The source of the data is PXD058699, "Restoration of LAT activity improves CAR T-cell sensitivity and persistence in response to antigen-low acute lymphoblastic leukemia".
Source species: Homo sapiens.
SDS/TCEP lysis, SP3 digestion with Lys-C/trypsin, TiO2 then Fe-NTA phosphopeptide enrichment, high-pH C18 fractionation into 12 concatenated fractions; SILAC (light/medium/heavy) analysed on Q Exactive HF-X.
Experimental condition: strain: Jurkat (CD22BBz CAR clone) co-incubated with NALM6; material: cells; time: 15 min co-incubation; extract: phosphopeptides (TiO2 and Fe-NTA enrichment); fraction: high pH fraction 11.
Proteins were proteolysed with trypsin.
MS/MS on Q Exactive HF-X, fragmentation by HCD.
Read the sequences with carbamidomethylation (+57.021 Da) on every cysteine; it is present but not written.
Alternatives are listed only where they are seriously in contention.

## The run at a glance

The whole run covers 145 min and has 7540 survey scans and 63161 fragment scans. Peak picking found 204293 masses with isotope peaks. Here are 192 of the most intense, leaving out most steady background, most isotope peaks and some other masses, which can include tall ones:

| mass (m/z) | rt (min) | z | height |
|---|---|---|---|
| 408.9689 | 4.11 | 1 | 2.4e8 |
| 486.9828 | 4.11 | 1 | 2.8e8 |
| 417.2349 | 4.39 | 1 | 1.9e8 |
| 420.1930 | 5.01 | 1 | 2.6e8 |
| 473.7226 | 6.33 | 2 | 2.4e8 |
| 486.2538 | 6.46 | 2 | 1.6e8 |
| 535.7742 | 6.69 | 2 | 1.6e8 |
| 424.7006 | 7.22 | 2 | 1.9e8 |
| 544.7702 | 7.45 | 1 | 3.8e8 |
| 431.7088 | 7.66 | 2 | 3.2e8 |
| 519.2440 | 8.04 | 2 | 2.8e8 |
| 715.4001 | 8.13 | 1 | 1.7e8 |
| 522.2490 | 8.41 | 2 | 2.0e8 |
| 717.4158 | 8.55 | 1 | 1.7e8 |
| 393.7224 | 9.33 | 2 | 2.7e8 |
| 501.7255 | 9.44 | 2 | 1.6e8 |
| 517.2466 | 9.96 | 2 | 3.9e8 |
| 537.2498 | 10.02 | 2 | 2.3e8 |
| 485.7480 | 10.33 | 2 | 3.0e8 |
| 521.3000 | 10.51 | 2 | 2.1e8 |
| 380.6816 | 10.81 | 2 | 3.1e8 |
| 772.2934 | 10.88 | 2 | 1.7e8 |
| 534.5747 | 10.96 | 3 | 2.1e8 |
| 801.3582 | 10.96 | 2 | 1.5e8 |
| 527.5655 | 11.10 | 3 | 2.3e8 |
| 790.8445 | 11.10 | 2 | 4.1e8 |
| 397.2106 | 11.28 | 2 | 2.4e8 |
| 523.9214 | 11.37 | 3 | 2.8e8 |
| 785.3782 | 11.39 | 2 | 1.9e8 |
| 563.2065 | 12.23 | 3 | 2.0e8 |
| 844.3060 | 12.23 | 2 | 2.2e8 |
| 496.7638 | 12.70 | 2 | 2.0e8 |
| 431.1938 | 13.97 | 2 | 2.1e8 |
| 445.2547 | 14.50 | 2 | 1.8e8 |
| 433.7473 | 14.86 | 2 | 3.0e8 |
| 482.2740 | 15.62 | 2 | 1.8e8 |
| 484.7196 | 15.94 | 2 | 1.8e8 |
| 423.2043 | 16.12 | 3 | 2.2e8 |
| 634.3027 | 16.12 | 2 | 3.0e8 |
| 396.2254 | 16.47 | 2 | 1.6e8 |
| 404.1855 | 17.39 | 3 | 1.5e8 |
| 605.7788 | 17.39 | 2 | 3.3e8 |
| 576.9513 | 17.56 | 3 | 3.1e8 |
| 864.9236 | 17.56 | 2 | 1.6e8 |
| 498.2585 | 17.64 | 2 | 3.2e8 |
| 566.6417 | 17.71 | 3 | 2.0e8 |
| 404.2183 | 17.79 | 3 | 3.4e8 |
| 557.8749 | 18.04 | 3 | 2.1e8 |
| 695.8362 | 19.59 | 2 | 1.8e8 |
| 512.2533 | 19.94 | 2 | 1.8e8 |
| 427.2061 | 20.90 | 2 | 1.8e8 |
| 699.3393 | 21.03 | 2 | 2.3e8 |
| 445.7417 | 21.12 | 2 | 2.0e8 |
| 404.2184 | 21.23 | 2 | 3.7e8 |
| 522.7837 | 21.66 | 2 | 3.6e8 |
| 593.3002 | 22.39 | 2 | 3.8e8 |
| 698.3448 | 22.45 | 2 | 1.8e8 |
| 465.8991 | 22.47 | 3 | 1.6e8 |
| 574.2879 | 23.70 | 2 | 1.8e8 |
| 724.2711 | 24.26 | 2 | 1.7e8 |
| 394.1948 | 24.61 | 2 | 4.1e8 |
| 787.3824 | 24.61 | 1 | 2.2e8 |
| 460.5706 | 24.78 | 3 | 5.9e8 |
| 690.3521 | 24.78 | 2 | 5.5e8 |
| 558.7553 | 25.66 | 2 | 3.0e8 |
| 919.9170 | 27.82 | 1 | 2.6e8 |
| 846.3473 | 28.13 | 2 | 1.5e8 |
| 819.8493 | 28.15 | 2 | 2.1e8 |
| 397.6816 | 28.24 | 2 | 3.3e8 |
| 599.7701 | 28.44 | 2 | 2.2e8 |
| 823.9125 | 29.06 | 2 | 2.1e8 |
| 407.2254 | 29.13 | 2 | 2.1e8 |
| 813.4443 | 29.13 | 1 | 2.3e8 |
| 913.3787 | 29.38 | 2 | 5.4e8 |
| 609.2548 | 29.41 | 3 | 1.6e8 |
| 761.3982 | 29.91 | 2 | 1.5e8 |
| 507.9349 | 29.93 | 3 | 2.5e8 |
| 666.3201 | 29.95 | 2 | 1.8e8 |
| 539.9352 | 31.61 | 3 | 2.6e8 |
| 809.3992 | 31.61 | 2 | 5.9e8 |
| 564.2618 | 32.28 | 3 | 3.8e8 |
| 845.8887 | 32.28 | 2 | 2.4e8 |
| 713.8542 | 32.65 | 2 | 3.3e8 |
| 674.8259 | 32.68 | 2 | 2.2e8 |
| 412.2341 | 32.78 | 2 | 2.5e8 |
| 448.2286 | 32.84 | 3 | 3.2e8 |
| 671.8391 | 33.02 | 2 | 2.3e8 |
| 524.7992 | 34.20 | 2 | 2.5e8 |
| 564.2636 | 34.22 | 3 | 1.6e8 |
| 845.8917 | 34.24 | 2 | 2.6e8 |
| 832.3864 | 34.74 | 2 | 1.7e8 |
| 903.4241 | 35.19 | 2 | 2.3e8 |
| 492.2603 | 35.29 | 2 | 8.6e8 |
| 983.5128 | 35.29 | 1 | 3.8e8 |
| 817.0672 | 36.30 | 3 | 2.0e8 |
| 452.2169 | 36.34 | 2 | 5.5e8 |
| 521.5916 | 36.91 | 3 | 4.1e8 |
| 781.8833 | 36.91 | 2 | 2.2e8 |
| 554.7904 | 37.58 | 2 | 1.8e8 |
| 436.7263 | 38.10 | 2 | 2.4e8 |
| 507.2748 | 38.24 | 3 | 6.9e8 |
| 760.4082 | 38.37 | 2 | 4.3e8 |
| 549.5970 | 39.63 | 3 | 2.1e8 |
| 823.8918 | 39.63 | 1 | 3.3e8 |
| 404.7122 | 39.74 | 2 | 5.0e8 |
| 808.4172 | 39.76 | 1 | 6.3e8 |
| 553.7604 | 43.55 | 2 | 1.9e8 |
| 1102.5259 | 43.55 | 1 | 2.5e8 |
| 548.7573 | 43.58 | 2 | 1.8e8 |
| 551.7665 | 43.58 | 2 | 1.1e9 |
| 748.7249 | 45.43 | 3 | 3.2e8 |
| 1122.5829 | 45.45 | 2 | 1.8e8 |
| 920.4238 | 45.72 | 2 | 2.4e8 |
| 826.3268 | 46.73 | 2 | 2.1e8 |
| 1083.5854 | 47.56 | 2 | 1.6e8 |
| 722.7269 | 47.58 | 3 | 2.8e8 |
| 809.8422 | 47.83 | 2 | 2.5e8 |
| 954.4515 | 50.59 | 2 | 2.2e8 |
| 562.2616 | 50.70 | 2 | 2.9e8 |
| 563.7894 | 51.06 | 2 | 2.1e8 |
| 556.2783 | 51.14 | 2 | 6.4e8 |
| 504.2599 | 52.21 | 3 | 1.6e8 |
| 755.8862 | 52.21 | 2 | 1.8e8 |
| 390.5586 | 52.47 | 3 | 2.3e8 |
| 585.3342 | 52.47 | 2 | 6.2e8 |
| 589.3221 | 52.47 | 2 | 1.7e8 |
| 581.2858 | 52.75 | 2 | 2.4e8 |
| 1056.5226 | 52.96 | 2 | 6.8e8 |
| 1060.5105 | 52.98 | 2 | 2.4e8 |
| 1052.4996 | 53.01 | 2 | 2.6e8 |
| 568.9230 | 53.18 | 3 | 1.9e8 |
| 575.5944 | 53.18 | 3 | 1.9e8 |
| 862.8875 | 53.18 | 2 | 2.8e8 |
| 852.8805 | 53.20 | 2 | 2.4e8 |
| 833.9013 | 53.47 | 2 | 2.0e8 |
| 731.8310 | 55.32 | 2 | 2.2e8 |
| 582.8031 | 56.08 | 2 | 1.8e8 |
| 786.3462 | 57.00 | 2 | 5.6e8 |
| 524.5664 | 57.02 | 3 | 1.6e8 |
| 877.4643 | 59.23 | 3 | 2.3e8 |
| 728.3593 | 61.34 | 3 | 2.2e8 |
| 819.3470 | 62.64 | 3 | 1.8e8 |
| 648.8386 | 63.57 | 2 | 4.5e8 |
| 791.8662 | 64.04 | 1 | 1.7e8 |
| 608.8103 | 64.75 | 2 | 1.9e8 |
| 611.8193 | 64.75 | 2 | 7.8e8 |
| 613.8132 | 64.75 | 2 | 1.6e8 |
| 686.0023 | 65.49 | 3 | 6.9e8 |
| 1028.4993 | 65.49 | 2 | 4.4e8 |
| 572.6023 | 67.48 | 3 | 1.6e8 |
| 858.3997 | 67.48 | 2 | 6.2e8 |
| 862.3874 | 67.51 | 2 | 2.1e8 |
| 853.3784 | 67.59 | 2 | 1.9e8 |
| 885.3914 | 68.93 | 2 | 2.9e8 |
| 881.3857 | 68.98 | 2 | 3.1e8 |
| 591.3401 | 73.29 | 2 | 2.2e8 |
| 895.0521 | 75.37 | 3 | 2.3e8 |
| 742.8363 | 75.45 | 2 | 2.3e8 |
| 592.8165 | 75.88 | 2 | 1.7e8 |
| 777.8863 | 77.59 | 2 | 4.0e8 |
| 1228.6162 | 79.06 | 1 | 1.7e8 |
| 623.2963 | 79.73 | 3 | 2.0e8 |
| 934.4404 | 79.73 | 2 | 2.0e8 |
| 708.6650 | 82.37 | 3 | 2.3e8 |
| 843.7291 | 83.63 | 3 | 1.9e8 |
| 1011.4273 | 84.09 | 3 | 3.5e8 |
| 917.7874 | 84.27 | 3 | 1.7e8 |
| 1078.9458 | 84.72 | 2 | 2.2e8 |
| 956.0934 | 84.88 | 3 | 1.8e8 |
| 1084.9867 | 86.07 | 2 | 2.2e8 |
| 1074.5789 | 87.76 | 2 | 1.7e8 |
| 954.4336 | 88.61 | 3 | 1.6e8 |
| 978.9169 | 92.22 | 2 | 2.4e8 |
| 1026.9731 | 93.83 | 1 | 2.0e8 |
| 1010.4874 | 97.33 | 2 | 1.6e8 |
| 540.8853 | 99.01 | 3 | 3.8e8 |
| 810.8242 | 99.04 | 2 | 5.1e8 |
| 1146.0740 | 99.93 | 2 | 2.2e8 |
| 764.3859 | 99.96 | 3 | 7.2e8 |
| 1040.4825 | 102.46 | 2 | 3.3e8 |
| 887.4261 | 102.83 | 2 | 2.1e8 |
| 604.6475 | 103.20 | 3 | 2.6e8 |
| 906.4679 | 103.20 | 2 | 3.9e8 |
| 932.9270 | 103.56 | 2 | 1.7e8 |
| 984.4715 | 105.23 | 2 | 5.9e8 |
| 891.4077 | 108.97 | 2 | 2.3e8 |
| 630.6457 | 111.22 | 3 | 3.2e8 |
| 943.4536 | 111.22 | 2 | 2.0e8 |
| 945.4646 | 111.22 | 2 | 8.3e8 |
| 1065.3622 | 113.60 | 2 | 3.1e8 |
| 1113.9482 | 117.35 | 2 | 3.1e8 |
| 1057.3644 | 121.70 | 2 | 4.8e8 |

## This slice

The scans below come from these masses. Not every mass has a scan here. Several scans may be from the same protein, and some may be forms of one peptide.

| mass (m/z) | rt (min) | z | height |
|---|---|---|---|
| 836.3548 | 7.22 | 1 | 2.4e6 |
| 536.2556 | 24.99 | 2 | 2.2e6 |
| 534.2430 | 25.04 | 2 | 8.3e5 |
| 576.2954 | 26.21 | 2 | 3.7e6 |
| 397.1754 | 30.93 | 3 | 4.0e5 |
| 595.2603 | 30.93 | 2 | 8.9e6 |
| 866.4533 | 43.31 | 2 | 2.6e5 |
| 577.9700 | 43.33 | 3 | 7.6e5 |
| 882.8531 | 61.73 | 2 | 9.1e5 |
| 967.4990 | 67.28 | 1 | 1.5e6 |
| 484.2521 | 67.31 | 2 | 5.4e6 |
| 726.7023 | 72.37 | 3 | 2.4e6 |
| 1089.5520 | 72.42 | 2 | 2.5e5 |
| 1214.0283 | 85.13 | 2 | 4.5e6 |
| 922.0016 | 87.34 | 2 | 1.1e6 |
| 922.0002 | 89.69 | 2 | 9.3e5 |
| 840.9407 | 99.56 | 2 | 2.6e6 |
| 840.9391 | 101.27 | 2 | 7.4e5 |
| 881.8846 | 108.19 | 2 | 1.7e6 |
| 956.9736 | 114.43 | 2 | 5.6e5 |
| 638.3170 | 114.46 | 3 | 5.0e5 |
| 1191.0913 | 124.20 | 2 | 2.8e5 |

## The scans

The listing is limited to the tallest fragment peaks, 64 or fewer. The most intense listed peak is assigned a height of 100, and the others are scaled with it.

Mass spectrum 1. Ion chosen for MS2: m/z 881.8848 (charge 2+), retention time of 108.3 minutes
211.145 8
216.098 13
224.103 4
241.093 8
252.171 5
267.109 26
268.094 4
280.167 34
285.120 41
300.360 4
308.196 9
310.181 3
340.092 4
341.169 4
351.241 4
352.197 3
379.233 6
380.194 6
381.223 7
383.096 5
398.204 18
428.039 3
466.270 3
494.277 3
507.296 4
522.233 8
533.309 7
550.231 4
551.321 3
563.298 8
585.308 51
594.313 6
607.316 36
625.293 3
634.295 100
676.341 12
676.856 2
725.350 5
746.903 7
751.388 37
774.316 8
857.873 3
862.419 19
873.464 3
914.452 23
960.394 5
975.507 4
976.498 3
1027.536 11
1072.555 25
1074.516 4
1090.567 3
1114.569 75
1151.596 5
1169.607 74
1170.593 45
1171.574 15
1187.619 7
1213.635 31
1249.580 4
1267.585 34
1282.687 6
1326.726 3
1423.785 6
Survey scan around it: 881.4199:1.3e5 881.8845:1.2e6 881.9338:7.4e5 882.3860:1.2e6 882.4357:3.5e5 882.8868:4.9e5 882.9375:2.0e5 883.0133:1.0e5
What it could be:
1. NTS[Phospho]LPPLWS[Phospho]PEAER[Label:13C(6)] (98%)
Protein: Nuclear pore complex protein Nup153 (NUP153, P49790)
Assigned peaks: int. LP (211.145) | b2 (216.098) | b3-H3PO4 (285.120) | int. LPP (308.196) | y2 (310.181) | y3 (381.223) | b3 (383.096) | b4-H3PO4 (398.204) | int. PPLW (494.277) | y10-H3PO4(2+) (585.308) | y5 (607.316) | y10-H2O(2+) (625.293) | y10(2+) (634.295) | y6-H3PO4 (676.341) | y12-H3PO4(2+) (725.350) | y6 (774.316) | y7-H3PO4 (862.419) | y7 (960.394) | y8-H3PO4 (975.507) | y9-H3PO4 (1072.555) | y10-H3PO4 (1169.607) | y10-H2O (1249.580) | y10 (1267.585) | y11-H3PO4 (1282.687)

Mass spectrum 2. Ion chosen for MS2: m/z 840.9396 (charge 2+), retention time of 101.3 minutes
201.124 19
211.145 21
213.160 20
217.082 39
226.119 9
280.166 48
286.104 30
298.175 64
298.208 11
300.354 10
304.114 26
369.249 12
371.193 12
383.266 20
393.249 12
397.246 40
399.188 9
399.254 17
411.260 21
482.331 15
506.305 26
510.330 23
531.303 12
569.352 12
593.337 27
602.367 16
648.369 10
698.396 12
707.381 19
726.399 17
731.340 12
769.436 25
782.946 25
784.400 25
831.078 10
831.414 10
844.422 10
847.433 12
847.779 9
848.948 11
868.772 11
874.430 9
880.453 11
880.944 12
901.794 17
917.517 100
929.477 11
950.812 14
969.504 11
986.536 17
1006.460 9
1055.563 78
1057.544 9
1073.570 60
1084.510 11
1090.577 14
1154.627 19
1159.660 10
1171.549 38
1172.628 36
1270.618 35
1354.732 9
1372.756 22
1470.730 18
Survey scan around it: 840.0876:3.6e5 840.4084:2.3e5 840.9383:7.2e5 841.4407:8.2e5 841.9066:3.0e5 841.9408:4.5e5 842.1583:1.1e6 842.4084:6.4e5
What it could be:
1. IPSIVSS[Phospho]PLNSPLDR[Label:13C(6)] (99%)
Protein: Nuclear pore complex protein Nup153 (NUP153, P49790)
Assigned peaks: int. SI (201.124) | b2 (211.145) | int. IV (213.160) | b3-H2O (280.166) | b3 (298.175) | a4 (383.266) | b4-H2O (393.249) | int. PSIV (397.246) | b4 (411.260) | y4 (506.305) | b5 (510.330) | y5 (593.337) | y6 (707.381) | y14(2+) (784.400) | y8 (917.517) | y9-H3PO4 (986.536) | y10-H3PO4 (1073.570) | y9 (1084.510) | y10 (1171.549) | y11 (1270.618) | y13-H3PO4 (1372.756) | y13 (1470.730)

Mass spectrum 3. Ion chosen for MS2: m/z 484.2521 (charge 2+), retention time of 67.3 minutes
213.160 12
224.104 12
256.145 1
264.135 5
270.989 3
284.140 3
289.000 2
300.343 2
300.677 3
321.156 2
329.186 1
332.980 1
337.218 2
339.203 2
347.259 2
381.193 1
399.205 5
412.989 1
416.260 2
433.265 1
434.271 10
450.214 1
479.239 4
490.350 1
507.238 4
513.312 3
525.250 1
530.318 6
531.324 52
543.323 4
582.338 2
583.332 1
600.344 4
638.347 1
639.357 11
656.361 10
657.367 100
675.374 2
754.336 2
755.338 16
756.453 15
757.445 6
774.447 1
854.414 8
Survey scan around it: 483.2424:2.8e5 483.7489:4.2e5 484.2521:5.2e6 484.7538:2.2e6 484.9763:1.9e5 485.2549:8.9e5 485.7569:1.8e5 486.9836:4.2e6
What it could be:
1. LVGS[Phospho]PPWK[Label:2H(4)] (99%)
Protein: RPA-interacting protein (RPAIN, Q86UA6)
Assigned peaks: b2 (213.160) | int. PW-CO (256.145) | int. PW (284.140) | y5-H3PO4(2+) (300.677) | y6-H3PO4(2+) (329.186) | y2 (337.218) | b4-H3PO4 (339.203) | int. PPW (381.193) | y3-H2O (416.260) | y3 (434.271) | y4-H2O (513.312) | y4 (531.324) | y5-H3PO4 (600.344) | y6-H3PO4 (657.367) | y6 (755.338) | y7 (854.414)

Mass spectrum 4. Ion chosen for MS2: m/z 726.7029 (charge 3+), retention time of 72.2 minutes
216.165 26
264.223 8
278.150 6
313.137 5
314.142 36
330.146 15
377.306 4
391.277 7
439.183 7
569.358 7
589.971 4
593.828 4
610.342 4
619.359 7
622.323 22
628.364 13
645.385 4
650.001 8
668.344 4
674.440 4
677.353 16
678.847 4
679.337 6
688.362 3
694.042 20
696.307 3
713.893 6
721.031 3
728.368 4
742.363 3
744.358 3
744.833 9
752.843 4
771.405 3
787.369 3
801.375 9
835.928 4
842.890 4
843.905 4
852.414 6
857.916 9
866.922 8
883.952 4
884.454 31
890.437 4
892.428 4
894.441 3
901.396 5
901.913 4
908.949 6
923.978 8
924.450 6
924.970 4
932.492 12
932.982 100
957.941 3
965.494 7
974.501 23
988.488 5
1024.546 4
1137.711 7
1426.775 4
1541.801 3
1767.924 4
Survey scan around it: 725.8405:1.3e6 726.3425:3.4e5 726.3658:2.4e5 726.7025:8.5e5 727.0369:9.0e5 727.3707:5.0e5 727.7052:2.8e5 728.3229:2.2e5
What it could be:
1. K[Label:2H(4)]T[Phospho]PPEDCEGPFR[Label:13C(6)]PAEILK[Label:2H(4)] (99%)
Protein: Nuclear pore complex protein Nup153 (NUP153, P49790)
Assigned peaks: b2-H3PO4 (216.165) | y2 (264.223) | b2 (314.142) | y3 (377.306) | int. PPED (439.183) | y10(2+) (569.358) | y15(3+) (589.971) | y16(3+) (622.323) | y6 (674.440) | precursor-H3PO4(3+) (694.042) | y12(2+) (713.893) | precursor-NH3(3+) (721.031) | y13(2+) (771.405) | y14(2+) (835.928) | b15-H3PO4(2+) (852.414) | y15(2+) (884.454) | b15(2+) (901.396) | b16-H3PO4(2+) (908.949) | y16-H2O(2+) (923.978) | y16(2+) (932.982) | b16(2+) (957.941) | b17-H3PO4(2+) (965.494) | y17-H3PO4(2+) (974.501) | y10 (1137.711) | y12 (1426.775) | y13 (1541.801)

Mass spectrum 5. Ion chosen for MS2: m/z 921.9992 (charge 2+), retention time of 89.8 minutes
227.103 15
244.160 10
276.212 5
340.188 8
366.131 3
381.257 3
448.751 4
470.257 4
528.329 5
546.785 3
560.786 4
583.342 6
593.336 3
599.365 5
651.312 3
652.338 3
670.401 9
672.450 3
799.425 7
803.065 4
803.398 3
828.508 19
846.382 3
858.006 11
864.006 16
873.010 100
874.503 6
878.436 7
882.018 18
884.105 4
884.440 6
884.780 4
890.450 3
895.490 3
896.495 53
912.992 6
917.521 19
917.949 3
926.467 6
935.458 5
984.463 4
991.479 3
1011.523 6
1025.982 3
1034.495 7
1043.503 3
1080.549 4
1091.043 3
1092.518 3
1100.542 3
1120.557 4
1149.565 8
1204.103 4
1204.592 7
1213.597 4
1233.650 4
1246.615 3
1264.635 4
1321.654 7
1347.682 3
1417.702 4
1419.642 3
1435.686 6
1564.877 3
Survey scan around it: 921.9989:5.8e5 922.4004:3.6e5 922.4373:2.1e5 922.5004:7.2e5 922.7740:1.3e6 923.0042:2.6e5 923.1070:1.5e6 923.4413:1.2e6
What it could be:
1. R[Label:13C(6)]IPSIVSS[Phospho]PLNSPLDR[Label:13C(6)] (40%)
2. R[Label:13C(6)]IPSIVS[Phospho]SPLNSPLDR[Label:13C(6)] (5%)
3. none of these (55%)
The doubt is over which residue is modified.
Protein: Nuclear pore complex protein Nup153 (NUP153, P49790), if the peptide is right
Assigned peaks, assuming the first: b2 (276.212) | y5 (593.336) | b6 (672.450) | b8-H3PO4 (828.508) | precursor-H3PO4(2+) (873.010) | precursor-H2O(2+) (912.992) | y8 (917.521) | b8 (926.467) | b11-NH3 (1233.650) | b13-NH3 (1417.702) | b15-H3PO4 (1564.877)

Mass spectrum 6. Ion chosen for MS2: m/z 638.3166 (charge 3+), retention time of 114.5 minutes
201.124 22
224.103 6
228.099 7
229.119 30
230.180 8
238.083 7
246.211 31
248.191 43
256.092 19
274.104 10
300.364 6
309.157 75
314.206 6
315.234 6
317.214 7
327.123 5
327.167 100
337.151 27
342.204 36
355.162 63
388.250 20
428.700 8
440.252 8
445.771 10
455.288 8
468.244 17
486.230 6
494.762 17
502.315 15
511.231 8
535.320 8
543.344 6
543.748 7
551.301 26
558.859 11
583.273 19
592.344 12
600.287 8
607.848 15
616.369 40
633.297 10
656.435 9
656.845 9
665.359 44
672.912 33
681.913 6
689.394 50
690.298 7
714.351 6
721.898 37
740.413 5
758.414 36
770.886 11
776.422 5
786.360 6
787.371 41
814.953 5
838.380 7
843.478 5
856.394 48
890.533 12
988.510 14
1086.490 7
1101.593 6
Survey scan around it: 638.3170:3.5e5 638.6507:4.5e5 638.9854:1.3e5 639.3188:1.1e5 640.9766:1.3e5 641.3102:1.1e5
What it could be:
1. EGSVLDILK[Label:2H(4)]S[Phospho]PGFAS[Phospho]PK[Label:2H(4)] (99%)
Protein: Nuclear pore complex protein Nup153 (NUP153, P49790)
Assigned peaks: int. LD-CO (201.124) | int. LD (229.119) | y2-H2O (230.180) | int. LK[Label:2H(4)] (246.211) | y2 (248.191) | b3-H2O (256.092) | b3 (274.104) | y3-H3PO4 (317.214) | y6-NH3(2+) (337.151) | int. LDI (342.204) | b4-H2O (355.162) | y4-H3PO4 (388.250) | y8-H3PO4(2+) (428.700) | int. LDIL (455.288) | b5-H2O (468.244) | y4 (486.230) | y9-H3PO4(2+) (494.762) | y5-H3PO4 (535.320) | y9(2+) (543.748) | y10-H3PO4(2+) (551.301) | b6-H2O (583.273) | y6-H3PO4 (592.344) | y10(2+) (600.287) | y11-H3PO4(2+) (607.848) | y5 (633.297) | y7-H3PO4 (689.394) | y13-H3PO4(2+) (721.898) | y13(2+) (770.886) | y7 (787.371) | y15-H3PO4(2+) (814.953) | y8-H3PO4 (856.394) | y9-H3PO4 (988.510) | y9 (1086.490) | y10-H3PO4 (1101.593)

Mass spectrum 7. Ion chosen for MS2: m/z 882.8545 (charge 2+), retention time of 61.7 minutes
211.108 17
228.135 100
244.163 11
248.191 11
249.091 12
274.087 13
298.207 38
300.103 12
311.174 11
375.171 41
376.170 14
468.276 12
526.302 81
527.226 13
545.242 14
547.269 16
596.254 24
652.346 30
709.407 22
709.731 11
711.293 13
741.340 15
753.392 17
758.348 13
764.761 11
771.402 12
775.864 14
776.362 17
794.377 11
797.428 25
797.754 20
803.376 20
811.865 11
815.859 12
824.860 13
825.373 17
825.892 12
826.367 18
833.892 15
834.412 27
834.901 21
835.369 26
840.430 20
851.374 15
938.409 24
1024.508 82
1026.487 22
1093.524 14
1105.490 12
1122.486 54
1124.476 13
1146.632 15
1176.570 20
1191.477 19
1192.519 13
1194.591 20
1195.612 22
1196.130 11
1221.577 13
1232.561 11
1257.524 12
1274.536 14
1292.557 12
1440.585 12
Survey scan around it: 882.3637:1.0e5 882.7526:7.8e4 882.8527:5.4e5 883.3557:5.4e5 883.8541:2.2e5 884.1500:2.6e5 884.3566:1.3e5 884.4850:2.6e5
What it could be:
1. VQM[Oxidation]TS[Phospho]PSSTGS[Phospho]PMFK[Label:2H(4)] (95%)
Protein: Nuclear pore complex protein Nup153 (NUP153, P49790)
Assigned peaks: b2-NH3 (211.108) | b2 (228.135) | int. M[Oxidation]T (249.091) | y2 (298.207) | b3-CH4SO (311.174) | b3 (375.171) | int. PMF (376.170) | y4 (526.302) | b5-H3PO4 (545.242) | y11-H3PO4(2+) (596.254) | y6-H3PO4 (652.346) | y7-H3PO4 (753.392) | y8-H3PO4 (840.430) | y7 (851.374) | y8 (938.409) | y10-H3PO4 (1024.508) | y10 (1122.486) | y12-H3PO4 (1292.557)

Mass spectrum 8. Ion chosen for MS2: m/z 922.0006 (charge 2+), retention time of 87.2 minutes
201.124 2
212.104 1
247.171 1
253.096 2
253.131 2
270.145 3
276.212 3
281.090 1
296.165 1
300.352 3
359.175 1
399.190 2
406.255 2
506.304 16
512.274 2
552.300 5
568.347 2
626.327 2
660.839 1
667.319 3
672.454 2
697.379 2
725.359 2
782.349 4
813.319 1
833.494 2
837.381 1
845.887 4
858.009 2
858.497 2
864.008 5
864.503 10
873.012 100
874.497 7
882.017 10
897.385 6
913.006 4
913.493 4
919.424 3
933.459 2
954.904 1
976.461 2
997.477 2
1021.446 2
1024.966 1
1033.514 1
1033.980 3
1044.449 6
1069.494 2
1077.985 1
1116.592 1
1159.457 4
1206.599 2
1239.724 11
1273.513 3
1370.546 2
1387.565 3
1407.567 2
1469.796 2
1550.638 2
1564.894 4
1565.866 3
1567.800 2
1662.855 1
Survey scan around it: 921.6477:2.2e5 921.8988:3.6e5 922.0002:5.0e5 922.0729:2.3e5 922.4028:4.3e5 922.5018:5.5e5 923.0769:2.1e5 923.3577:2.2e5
What it could be:
1. R[Label:13C(6)]IPSIVSSPLNS[Phospho]PLDR[Label:13C(6)] (40%)
2. none of these (60%)
Protein: Nuclear pore complex protein Nup153 (NUP153, P49790), if the peptide is right
Assigned peaks: int. SI (201.124) | b2 (276.212) | y2 (296.165) | y4 (506.304) | b12-NH3(2+) (660.839) | b6 (672.454) | precursor-H3PO4(2+) (873.012) | precursor-H2O(2+) (913.006) | precursor-NH3(2+) (913.493) | y8 (997.477) | b12-H3PO4 (1239.724) | y14-H3PO4 (1469.796) | b15-H3PO4 (1564.894) | y14 (1567.800) | b15 (1662.855)

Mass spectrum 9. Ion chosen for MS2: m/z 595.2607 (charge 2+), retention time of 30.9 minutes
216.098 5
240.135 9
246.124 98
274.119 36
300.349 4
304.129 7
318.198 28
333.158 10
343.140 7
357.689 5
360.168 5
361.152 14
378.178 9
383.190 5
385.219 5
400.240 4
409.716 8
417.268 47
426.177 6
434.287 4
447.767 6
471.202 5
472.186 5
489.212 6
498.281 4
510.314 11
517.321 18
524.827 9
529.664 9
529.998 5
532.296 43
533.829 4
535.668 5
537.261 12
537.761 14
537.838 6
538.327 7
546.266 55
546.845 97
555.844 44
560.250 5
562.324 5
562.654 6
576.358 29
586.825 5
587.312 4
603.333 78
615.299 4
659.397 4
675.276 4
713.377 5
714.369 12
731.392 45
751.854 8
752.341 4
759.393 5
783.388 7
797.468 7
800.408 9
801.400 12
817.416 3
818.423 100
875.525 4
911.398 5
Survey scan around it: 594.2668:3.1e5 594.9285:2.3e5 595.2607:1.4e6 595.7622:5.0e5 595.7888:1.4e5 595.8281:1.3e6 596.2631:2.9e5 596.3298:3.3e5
What it could be:
1. GS[Phospho]FSQADVHR[Label:13C(6)] (99%)
Protein: Transcription factor p65 (RELA, Q04206)
Assigned peaks: int. SQ (216.098) | b3-H3PO4 (274.119) | y2 (318.198) | y6-NH3(2+) (357.689) | b4-H3PO4 (361.152) | y3-NH3 (400.240) | y7(2+) (409.716) | y3 (417.268) | b5-H3PO4 (489.212) | y4 (532.296) | b6-H3PO4 (560.250) | y5 (603.333) | b7-H3PO4 (675.276) | y6-H2O (713.377) | y6-NH3 (714.369) | y6 (731.392) | y7-H2O (800.408) | y7-NH3 (801.400) | y7 (818.423) | b9-H3PO4 (911.398)

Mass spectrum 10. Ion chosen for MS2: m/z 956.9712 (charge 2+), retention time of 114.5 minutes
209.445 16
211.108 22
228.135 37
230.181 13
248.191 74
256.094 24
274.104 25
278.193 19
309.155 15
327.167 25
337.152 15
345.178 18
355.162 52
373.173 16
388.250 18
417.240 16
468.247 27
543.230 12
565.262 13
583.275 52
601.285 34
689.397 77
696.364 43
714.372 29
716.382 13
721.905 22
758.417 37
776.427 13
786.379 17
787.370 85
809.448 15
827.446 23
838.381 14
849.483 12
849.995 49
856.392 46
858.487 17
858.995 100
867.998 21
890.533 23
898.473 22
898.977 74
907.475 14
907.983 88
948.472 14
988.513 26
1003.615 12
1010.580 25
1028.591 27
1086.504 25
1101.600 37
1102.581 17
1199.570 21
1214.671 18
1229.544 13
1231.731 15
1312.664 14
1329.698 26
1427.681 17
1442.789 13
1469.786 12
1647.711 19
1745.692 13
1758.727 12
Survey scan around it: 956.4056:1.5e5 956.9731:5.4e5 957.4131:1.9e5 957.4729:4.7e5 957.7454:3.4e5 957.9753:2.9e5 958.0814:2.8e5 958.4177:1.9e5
Same neutral mass as scan 6, in a different charge state and at about the same time. The peaks in common include that scan's b3, y2, y7 and y9.
What it could be:
1. EGSVLDILK[Label:2H(4)]S[Phospho]PGFAS[Phospho]PK[Label:2H(4)] (99%)
Protein: Nuclear pore complex protein Nup153 (NUP153, P49790)
Assigned peaks: y2-H2O (230.181) | y2 (248.191) | b3-H2O (256.094) | b3 (274.104) | a4 (345.178) | b4-H2O (355.162) | b4 (373.173) | y4-H3PO4 (388.250) | b5-H2O (468.247) | b6-H2O (583.275) | b6 (601.285) | y7-H3PO4 (689.397) | b7-H2O (696.364) | b7 (714.372) | y13-H3PO4(2+) (721.905) | y7 (787.370) | b8-H2O (809.448) | b8 (827.446) | y8-H3PO4 (856.392) | precursor-H3PO4(2+) (907.983) | precursor-NH3(2+) (948.472) | y9-H3PO4 (988.513) | b10-H3PO4 (1028.591) | y9 (1086.504) | y10-H3PO4 (1101.600) | y10 (1199.570) | y11-H3PO4 (1214.671) | y11 (1312.664) | y12-H3PO4 (1329.698) | y12 (1427.681) | y13-H3PO4 (1442.789) | b15-H2O (1647.711)

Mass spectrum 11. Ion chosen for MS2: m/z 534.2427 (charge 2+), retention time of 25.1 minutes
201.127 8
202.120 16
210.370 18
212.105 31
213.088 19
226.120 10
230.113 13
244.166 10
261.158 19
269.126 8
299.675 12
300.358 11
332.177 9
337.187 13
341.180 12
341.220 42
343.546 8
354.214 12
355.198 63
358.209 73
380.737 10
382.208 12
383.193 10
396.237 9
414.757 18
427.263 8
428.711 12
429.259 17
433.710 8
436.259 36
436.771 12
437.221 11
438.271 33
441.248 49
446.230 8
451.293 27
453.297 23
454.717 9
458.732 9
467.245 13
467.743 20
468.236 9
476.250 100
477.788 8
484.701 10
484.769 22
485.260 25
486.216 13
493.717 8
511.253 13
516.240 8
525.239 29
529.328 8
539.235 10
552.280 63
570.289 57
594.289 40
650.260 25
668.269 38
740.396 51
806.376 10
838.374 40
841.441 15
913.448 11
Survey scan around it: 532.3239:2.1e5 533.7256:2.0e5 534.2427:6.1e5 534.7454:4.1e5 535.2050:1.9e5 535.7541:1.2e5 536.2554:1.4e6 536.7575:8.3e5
What it could be:
1. QTGIET[Phospho]PNK (99%)
Protein: Nuclear pore complex protein Nup153 (NUP153, P49790)
Assigned peaks: a2 (202.120) | b2-H2O (212.105) | b2-NH3 (213.088) | b2 (230.113) | y2 (261.158) | b3-H2O (269.126) | y3-NH3 (341.180) | y3 (358.209) | b4-H2O (382.208) | b4-NH3 (383.193) | y4-H3PO4 (441.248) | precursor-H3PO4(2+) (485.260) | b5-H2O (511.253) | precursor-H2O(2+) (525.239) | y5-H3PO4 (570.289) | y5-H2O (650.260) | y5 (668.269) | y7-H3PO4 (740.396) | y7 (838.374) | y8-H3PO4 (841.441)

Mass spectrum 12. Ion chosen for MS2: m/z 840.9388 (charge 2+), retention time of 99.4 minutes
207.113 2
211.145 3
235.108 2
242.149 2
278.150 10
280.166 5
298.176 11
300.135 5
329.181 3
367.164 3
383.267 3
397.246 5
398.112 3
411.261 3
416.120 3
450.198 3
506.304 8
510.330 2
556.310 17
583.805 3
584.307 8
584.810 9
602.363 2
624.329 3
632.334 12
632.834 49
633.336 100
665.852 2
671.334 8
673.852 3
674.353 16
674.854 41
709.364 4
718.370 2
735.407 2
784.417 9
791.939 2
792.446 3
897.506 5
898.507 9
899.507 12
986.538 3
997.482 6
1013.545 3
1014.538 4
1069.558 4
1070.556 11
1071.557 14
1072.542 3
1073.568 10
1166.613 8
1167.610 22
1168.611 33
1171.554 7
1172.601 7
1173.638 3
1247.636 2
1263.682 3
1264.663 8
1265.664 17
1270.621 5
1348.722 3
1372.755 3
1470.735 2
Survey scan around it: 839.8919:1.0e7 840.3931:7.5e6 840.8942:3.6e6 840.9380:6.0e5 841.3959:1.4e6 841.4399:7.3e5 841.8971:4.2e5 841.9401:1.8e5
Same precursor as scan 2, but 2 min earlier. A modification may sit on another residue here, which would move the fragments between the two sites. Shared peaks include scan 2's b2, b3, b4, b5, y4, y10, y11 and y13.
What it could be:
1. IPSIVSSPLNS[Phospho]PLDR[Label:13C(6)] (99%)
Protein: Nuclear pore complex protein Nup153 (NUP153, P49790)
Assigned peaks: b2 (211.145) | b3-H2O (280.166) | b3 (298.176) | a4 (383.267) | b4 (411.261) | y4 (506.304) | b5 (510.330) | y14-H3PO4(2+) (735.407) | y8-H3PO4 (899.507) | y9-H3PO4 (986.538) | y8 (997.482) | y10-H3PO4 (1073.568) | y10 (1171.554) | y11 (1270.621) | y13-H3PO4 (1372.755) | y13 (1470.735)

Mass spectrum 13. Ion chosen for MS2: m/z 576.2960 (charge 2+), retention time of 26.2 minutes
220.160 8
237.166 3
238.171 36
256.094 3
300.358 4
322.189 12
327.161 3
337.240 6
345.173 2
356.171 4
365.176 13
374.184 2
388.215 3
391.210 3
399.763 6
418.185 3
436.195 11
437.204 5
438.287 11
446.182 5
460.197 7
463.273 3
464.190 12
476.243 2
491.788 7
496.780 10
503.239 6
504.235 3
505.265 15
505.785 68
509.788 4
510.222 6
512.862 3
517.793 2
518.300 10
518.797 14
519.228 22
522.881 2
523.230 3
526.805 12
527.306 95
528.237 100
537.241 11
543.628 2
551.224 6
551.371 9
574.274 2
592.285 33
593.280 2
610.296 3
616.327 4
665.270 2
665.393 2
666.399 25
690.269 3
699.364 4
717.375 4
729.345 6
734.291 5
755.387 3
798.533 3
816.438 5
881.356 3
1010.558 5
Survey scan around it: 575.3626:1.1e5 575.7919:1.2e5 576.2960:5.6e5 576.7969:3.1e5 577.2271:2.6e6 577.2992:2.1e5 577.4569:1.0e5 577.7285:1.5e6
What it could be:
1. AS[Phospho]DK[Label:2H(4)]DITVSK[Label:2H(4)] (99%)
Protein: Nuclear pore complex protein Nup153 (NUP153, P49790)
Assigned peaks: y2-H2O (220.160) | y2 (238.171) | b3-H3PO4 (256.094) | y3 (337.240) | b4-H3PO4 (388.215) | y7(2+) (399.763) | y4 (438.287) | y9-H3PO4(2+) (491.788) | b5-H3PO4 (503.239) | precursor-H3PO4(2+) (527.306) | y5 (551.371) | b6-H3PO4 (616.327) | y6 (666.399) | b7-H3PO4 (717.375) | b8-H3PO4 (816.438)

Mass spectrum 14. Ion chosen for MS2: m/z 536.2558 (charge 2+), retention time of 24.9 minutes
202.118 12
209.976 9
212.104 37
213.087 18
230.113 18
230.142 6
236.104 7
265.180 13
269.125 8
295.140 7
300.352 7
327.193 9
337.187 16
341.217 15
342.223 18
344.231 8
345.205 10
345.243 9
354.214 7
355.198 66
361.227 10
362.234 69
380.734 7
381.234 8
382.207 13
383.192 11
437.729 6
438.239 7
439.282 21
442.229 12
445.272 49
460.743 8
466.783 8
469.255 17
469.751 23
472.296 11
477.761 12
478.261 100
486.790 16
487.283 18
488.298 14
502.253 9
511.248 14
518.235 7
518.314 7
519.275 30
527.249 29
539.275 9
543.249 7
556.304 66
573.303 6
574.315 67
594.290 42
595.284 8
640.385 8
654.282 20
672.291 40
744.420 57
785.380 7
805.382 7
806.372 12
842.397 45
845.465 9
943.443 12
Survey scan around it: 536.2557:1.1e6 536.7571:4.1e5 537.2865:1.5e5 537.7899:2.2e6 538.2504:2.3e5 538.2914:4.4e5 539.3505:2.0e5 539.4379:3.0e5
Relative to scan 11, this peptide measures about 4.03 Da heavier. Recurring here: that scan's b2. Moved by the same mass: scan 11's y2 to 265.180, y3 to 362.234, y5 to 672.291, y7 to 842.397.
What it could be:
1. QTGIET[Phospho]PNK[Label:2H(4)] (99%)
Protein: Nuclear pore complex protein Nup153 (NUP153, P49790)
Assigned peaks: a2 (202.118) | b2-H2O (212.104) | b2-NH3 (213.087) | b2 (230.113) | y2 (265.180) | b3-H2O (269.125) | y3-NH3 (345.205) | y3 (362.234) | b4-H2O (382.207) | b4-NH3 (383.192) | y4-H3PO4 (445.272) | b5-H2O (511.248) | precursor-H2O(2+) (527.249) | y4 (543.249) | y5-H3PO4 (574.315) | y5-H2O (654.282) | y5 (672.291) | y7-H3PO4 (744.420) | y6 (785.380) | y7 (842.397) | y8-H3PO4 (845.465) | y8 (943.443)

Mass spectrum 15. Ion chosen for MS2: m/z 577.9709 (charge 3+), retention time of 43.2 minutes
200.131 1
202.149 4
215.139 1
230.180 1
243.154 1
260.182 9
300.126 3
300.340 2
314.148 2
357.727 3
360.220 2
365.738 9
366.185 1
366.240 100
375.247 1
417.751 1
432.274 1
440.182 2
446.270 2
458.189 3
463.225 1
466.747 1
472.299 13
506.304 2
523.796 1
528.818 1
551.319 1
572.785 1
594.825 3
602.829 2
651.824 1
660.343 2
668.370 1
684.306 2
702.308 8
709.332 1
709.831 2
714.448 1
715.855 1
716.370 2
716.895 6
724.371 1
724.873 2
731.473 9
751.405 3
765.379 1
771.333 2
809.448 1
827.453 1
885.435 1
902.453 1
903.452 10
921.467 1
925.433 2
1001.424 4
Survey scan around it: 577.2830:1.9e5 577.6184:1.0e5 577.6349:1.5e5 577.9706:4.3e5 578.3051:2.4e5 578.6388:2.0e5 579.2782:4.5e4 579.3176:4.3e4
What it could be:
1. K[Label:2H(4)]S[Phospho]PFSGPTDPR[Label:13C(6)]PPPR[Label:13C(6)] (99%)
Protein: Transcription factor p65 (RELA, Q04206)
Assigned peaks: b2-H3PO4 (202.149) | y2-H2O (260.182) | b2 (300.126) | y6-NH3(2+) (357.727) | y6(2+) (366.240) | y3 (375.247) | b4-H3PO4 (446.270) | y4 (472.299) | y10(2+) (551.319) | y11(2+) (594.825) | y12(2+) (668.370) | y6-NH3 (714.448) | y13(2+) (716.895) | y6 (731.473) | y14-H3PO4(2+) (751.405) | b9-H3PO4 (903.452) | b9 (1001.424)

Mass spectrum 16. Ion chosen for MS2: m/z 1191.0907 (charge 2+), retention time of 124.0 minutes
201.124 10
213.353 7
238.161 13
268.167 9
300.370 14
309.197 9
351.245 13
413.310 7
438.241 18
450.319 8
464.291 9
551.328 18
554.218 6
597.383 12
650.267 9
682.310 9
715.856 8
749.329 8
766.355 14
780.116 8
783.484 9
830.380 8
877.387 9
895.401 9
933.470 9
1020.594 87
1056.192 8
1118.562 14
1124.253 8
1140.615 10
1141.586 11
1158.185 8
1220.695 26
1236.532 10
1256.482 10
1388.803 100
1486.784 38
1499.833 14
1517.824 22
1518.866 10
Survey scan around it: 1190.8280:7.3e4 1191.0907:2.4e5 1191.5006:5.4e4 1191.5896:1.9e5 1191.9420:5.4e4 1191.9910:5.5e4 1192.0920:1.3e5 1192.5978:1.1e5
What it could be:
1. GGFSFGNVEPASLPS[Phospho]ASVFVLGR[Label:13C(6)] (85%)
2. none of these (15%)
Protein: Nuclear pore complex protein Nup153 (NUP153, P49790)
Assigned peaks: int. SL (201.124) | y2 (238.161) | y3 (351.245) | y4 (450.319) | y5 (597.383) | b8-NH3 (749.329) | b8 (766.355) | y7 (783.484) | b9-H2O (877.387) | b9 (895.401) | y10-H3PO4 (1020.594) | y14-H3PO4 (1388.803) | y14 (1486.784)

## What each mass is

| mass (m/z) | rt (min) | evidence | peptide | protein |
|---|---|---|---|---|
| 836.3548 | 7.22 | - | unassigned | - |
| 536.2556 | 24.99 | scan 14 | QTGIET[Phospho]PNK[Label:2H(4)] | NUP153 |
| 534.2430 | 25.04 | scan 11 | QTGIET[Phospho]PNK | NUP153 |
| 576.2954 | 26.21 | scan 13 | AS[Phospho]DK[Label:2H(4)]DITVSK[Label:2H(4)] | NUP153 |
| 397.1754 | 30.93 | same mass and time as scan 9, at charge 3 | GS[Phospho]FSQADVHR[Label:13C(6)] | RELA |
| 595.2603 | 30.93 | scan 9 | GS[Phospho]FSQADVHR[Label:13C(6)] | RELA |
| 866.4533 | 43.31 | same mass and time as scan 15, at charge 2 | K[Label:2H(4)]S[Phospho]PFSGPTDPR[Label:13C(6)]PPPR[Label:13C(6)] | RELA |
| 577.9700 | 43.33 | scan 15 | K[Label:2H(4)]S[Phospho]PFSGPTDPR[Label:13C(6)]PPPR[Label:13C(6)] | RELA |
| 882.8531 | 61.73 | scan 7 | VQM[Oxidation]TS[Phospho]PSSTGS[Phospho]PMFK[Label:2H(4)] | NUP153 |
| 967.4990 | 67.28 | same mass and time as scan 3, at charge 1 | LVGS[Phospho]PPWK[Label:2H(4)] | RPAIN |
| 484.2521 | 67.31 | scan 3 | LVGS[Phospho]PPWK[Label:2H(4)] | RPAIN |
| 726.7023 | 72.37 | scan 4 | K[Label:2H(4)]T[Phospho]PPEDCEGPFR[Label:13C(6)]PAEILK[Label:2H(4)] | NUP153 |
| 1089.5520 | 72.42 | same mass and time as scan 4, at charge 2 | K[Label:2H(4)]T[Phospho]PPEDCEGPFR[Label:13C(6)]PAEILK[Label:2H(4)] | NUP153 |
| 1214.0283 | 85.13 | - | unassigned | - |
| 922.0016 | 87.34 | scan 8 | R[Label:13C(6)]IPSIVSSPLNS[Phospho]PLDR[Label:13C(6)] (only a guess) | NUP153, if the peptide is right |
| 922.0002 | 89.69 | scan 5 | R[Label:13C(6)]IPSIVSS[Phospho]PLNSPLDR[Label:13C(6)] (only a guess) | NUP153, if the peptide is right |
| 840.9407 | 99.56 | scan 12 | IPSIVSSPLNS[Phospho]PLDR[Label:13C(6)] | NUP153 |
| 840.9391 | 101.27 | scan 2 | IPSIVSS[Phospho]PLNSPLDR[Label:13C(6)] | NUP153 |
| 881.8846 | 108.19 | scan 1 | NTS[Phospho]LPPLWS[Phospho]PEAER[Label:13C(6)] | NUP153 |
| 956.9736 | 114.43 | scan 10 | EGSVLDILK[Label:2H(4)]S[Phospho]PGFAS[Phospho]PK[Label:2H(4)] | NUP153 |
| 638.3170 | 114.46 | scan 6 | EGSVLDILK[Label:2H(4)]S[Phospho]PGFAS[Phospho]PK[Label:2H(4)] | NUP153 |
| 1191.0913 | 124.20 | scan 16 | GGFSFGNVEPASLPS[Phospho]ASVFVLGR[Label:13C(6)] | NUP153 |

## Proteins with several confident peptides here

- Scans 1, 2, 4, 6, 7, 10, 11, 12, 13, 14 and 16: 8 peptides of Nuclear pore complex protein Nup153 (NUP153, P49790). These scans cover residues 191-214, 328-342, 512-526, 587-621, 694-702 and 1080-1102 of its 1475 residues. Scans 5 and 8 may belong here too.
- Scans 9 and 15: 2 peptides of Transcription factor p65 (RELA, Q04206). These scans cover residues 237-246 and 315-329 of its 551 residues.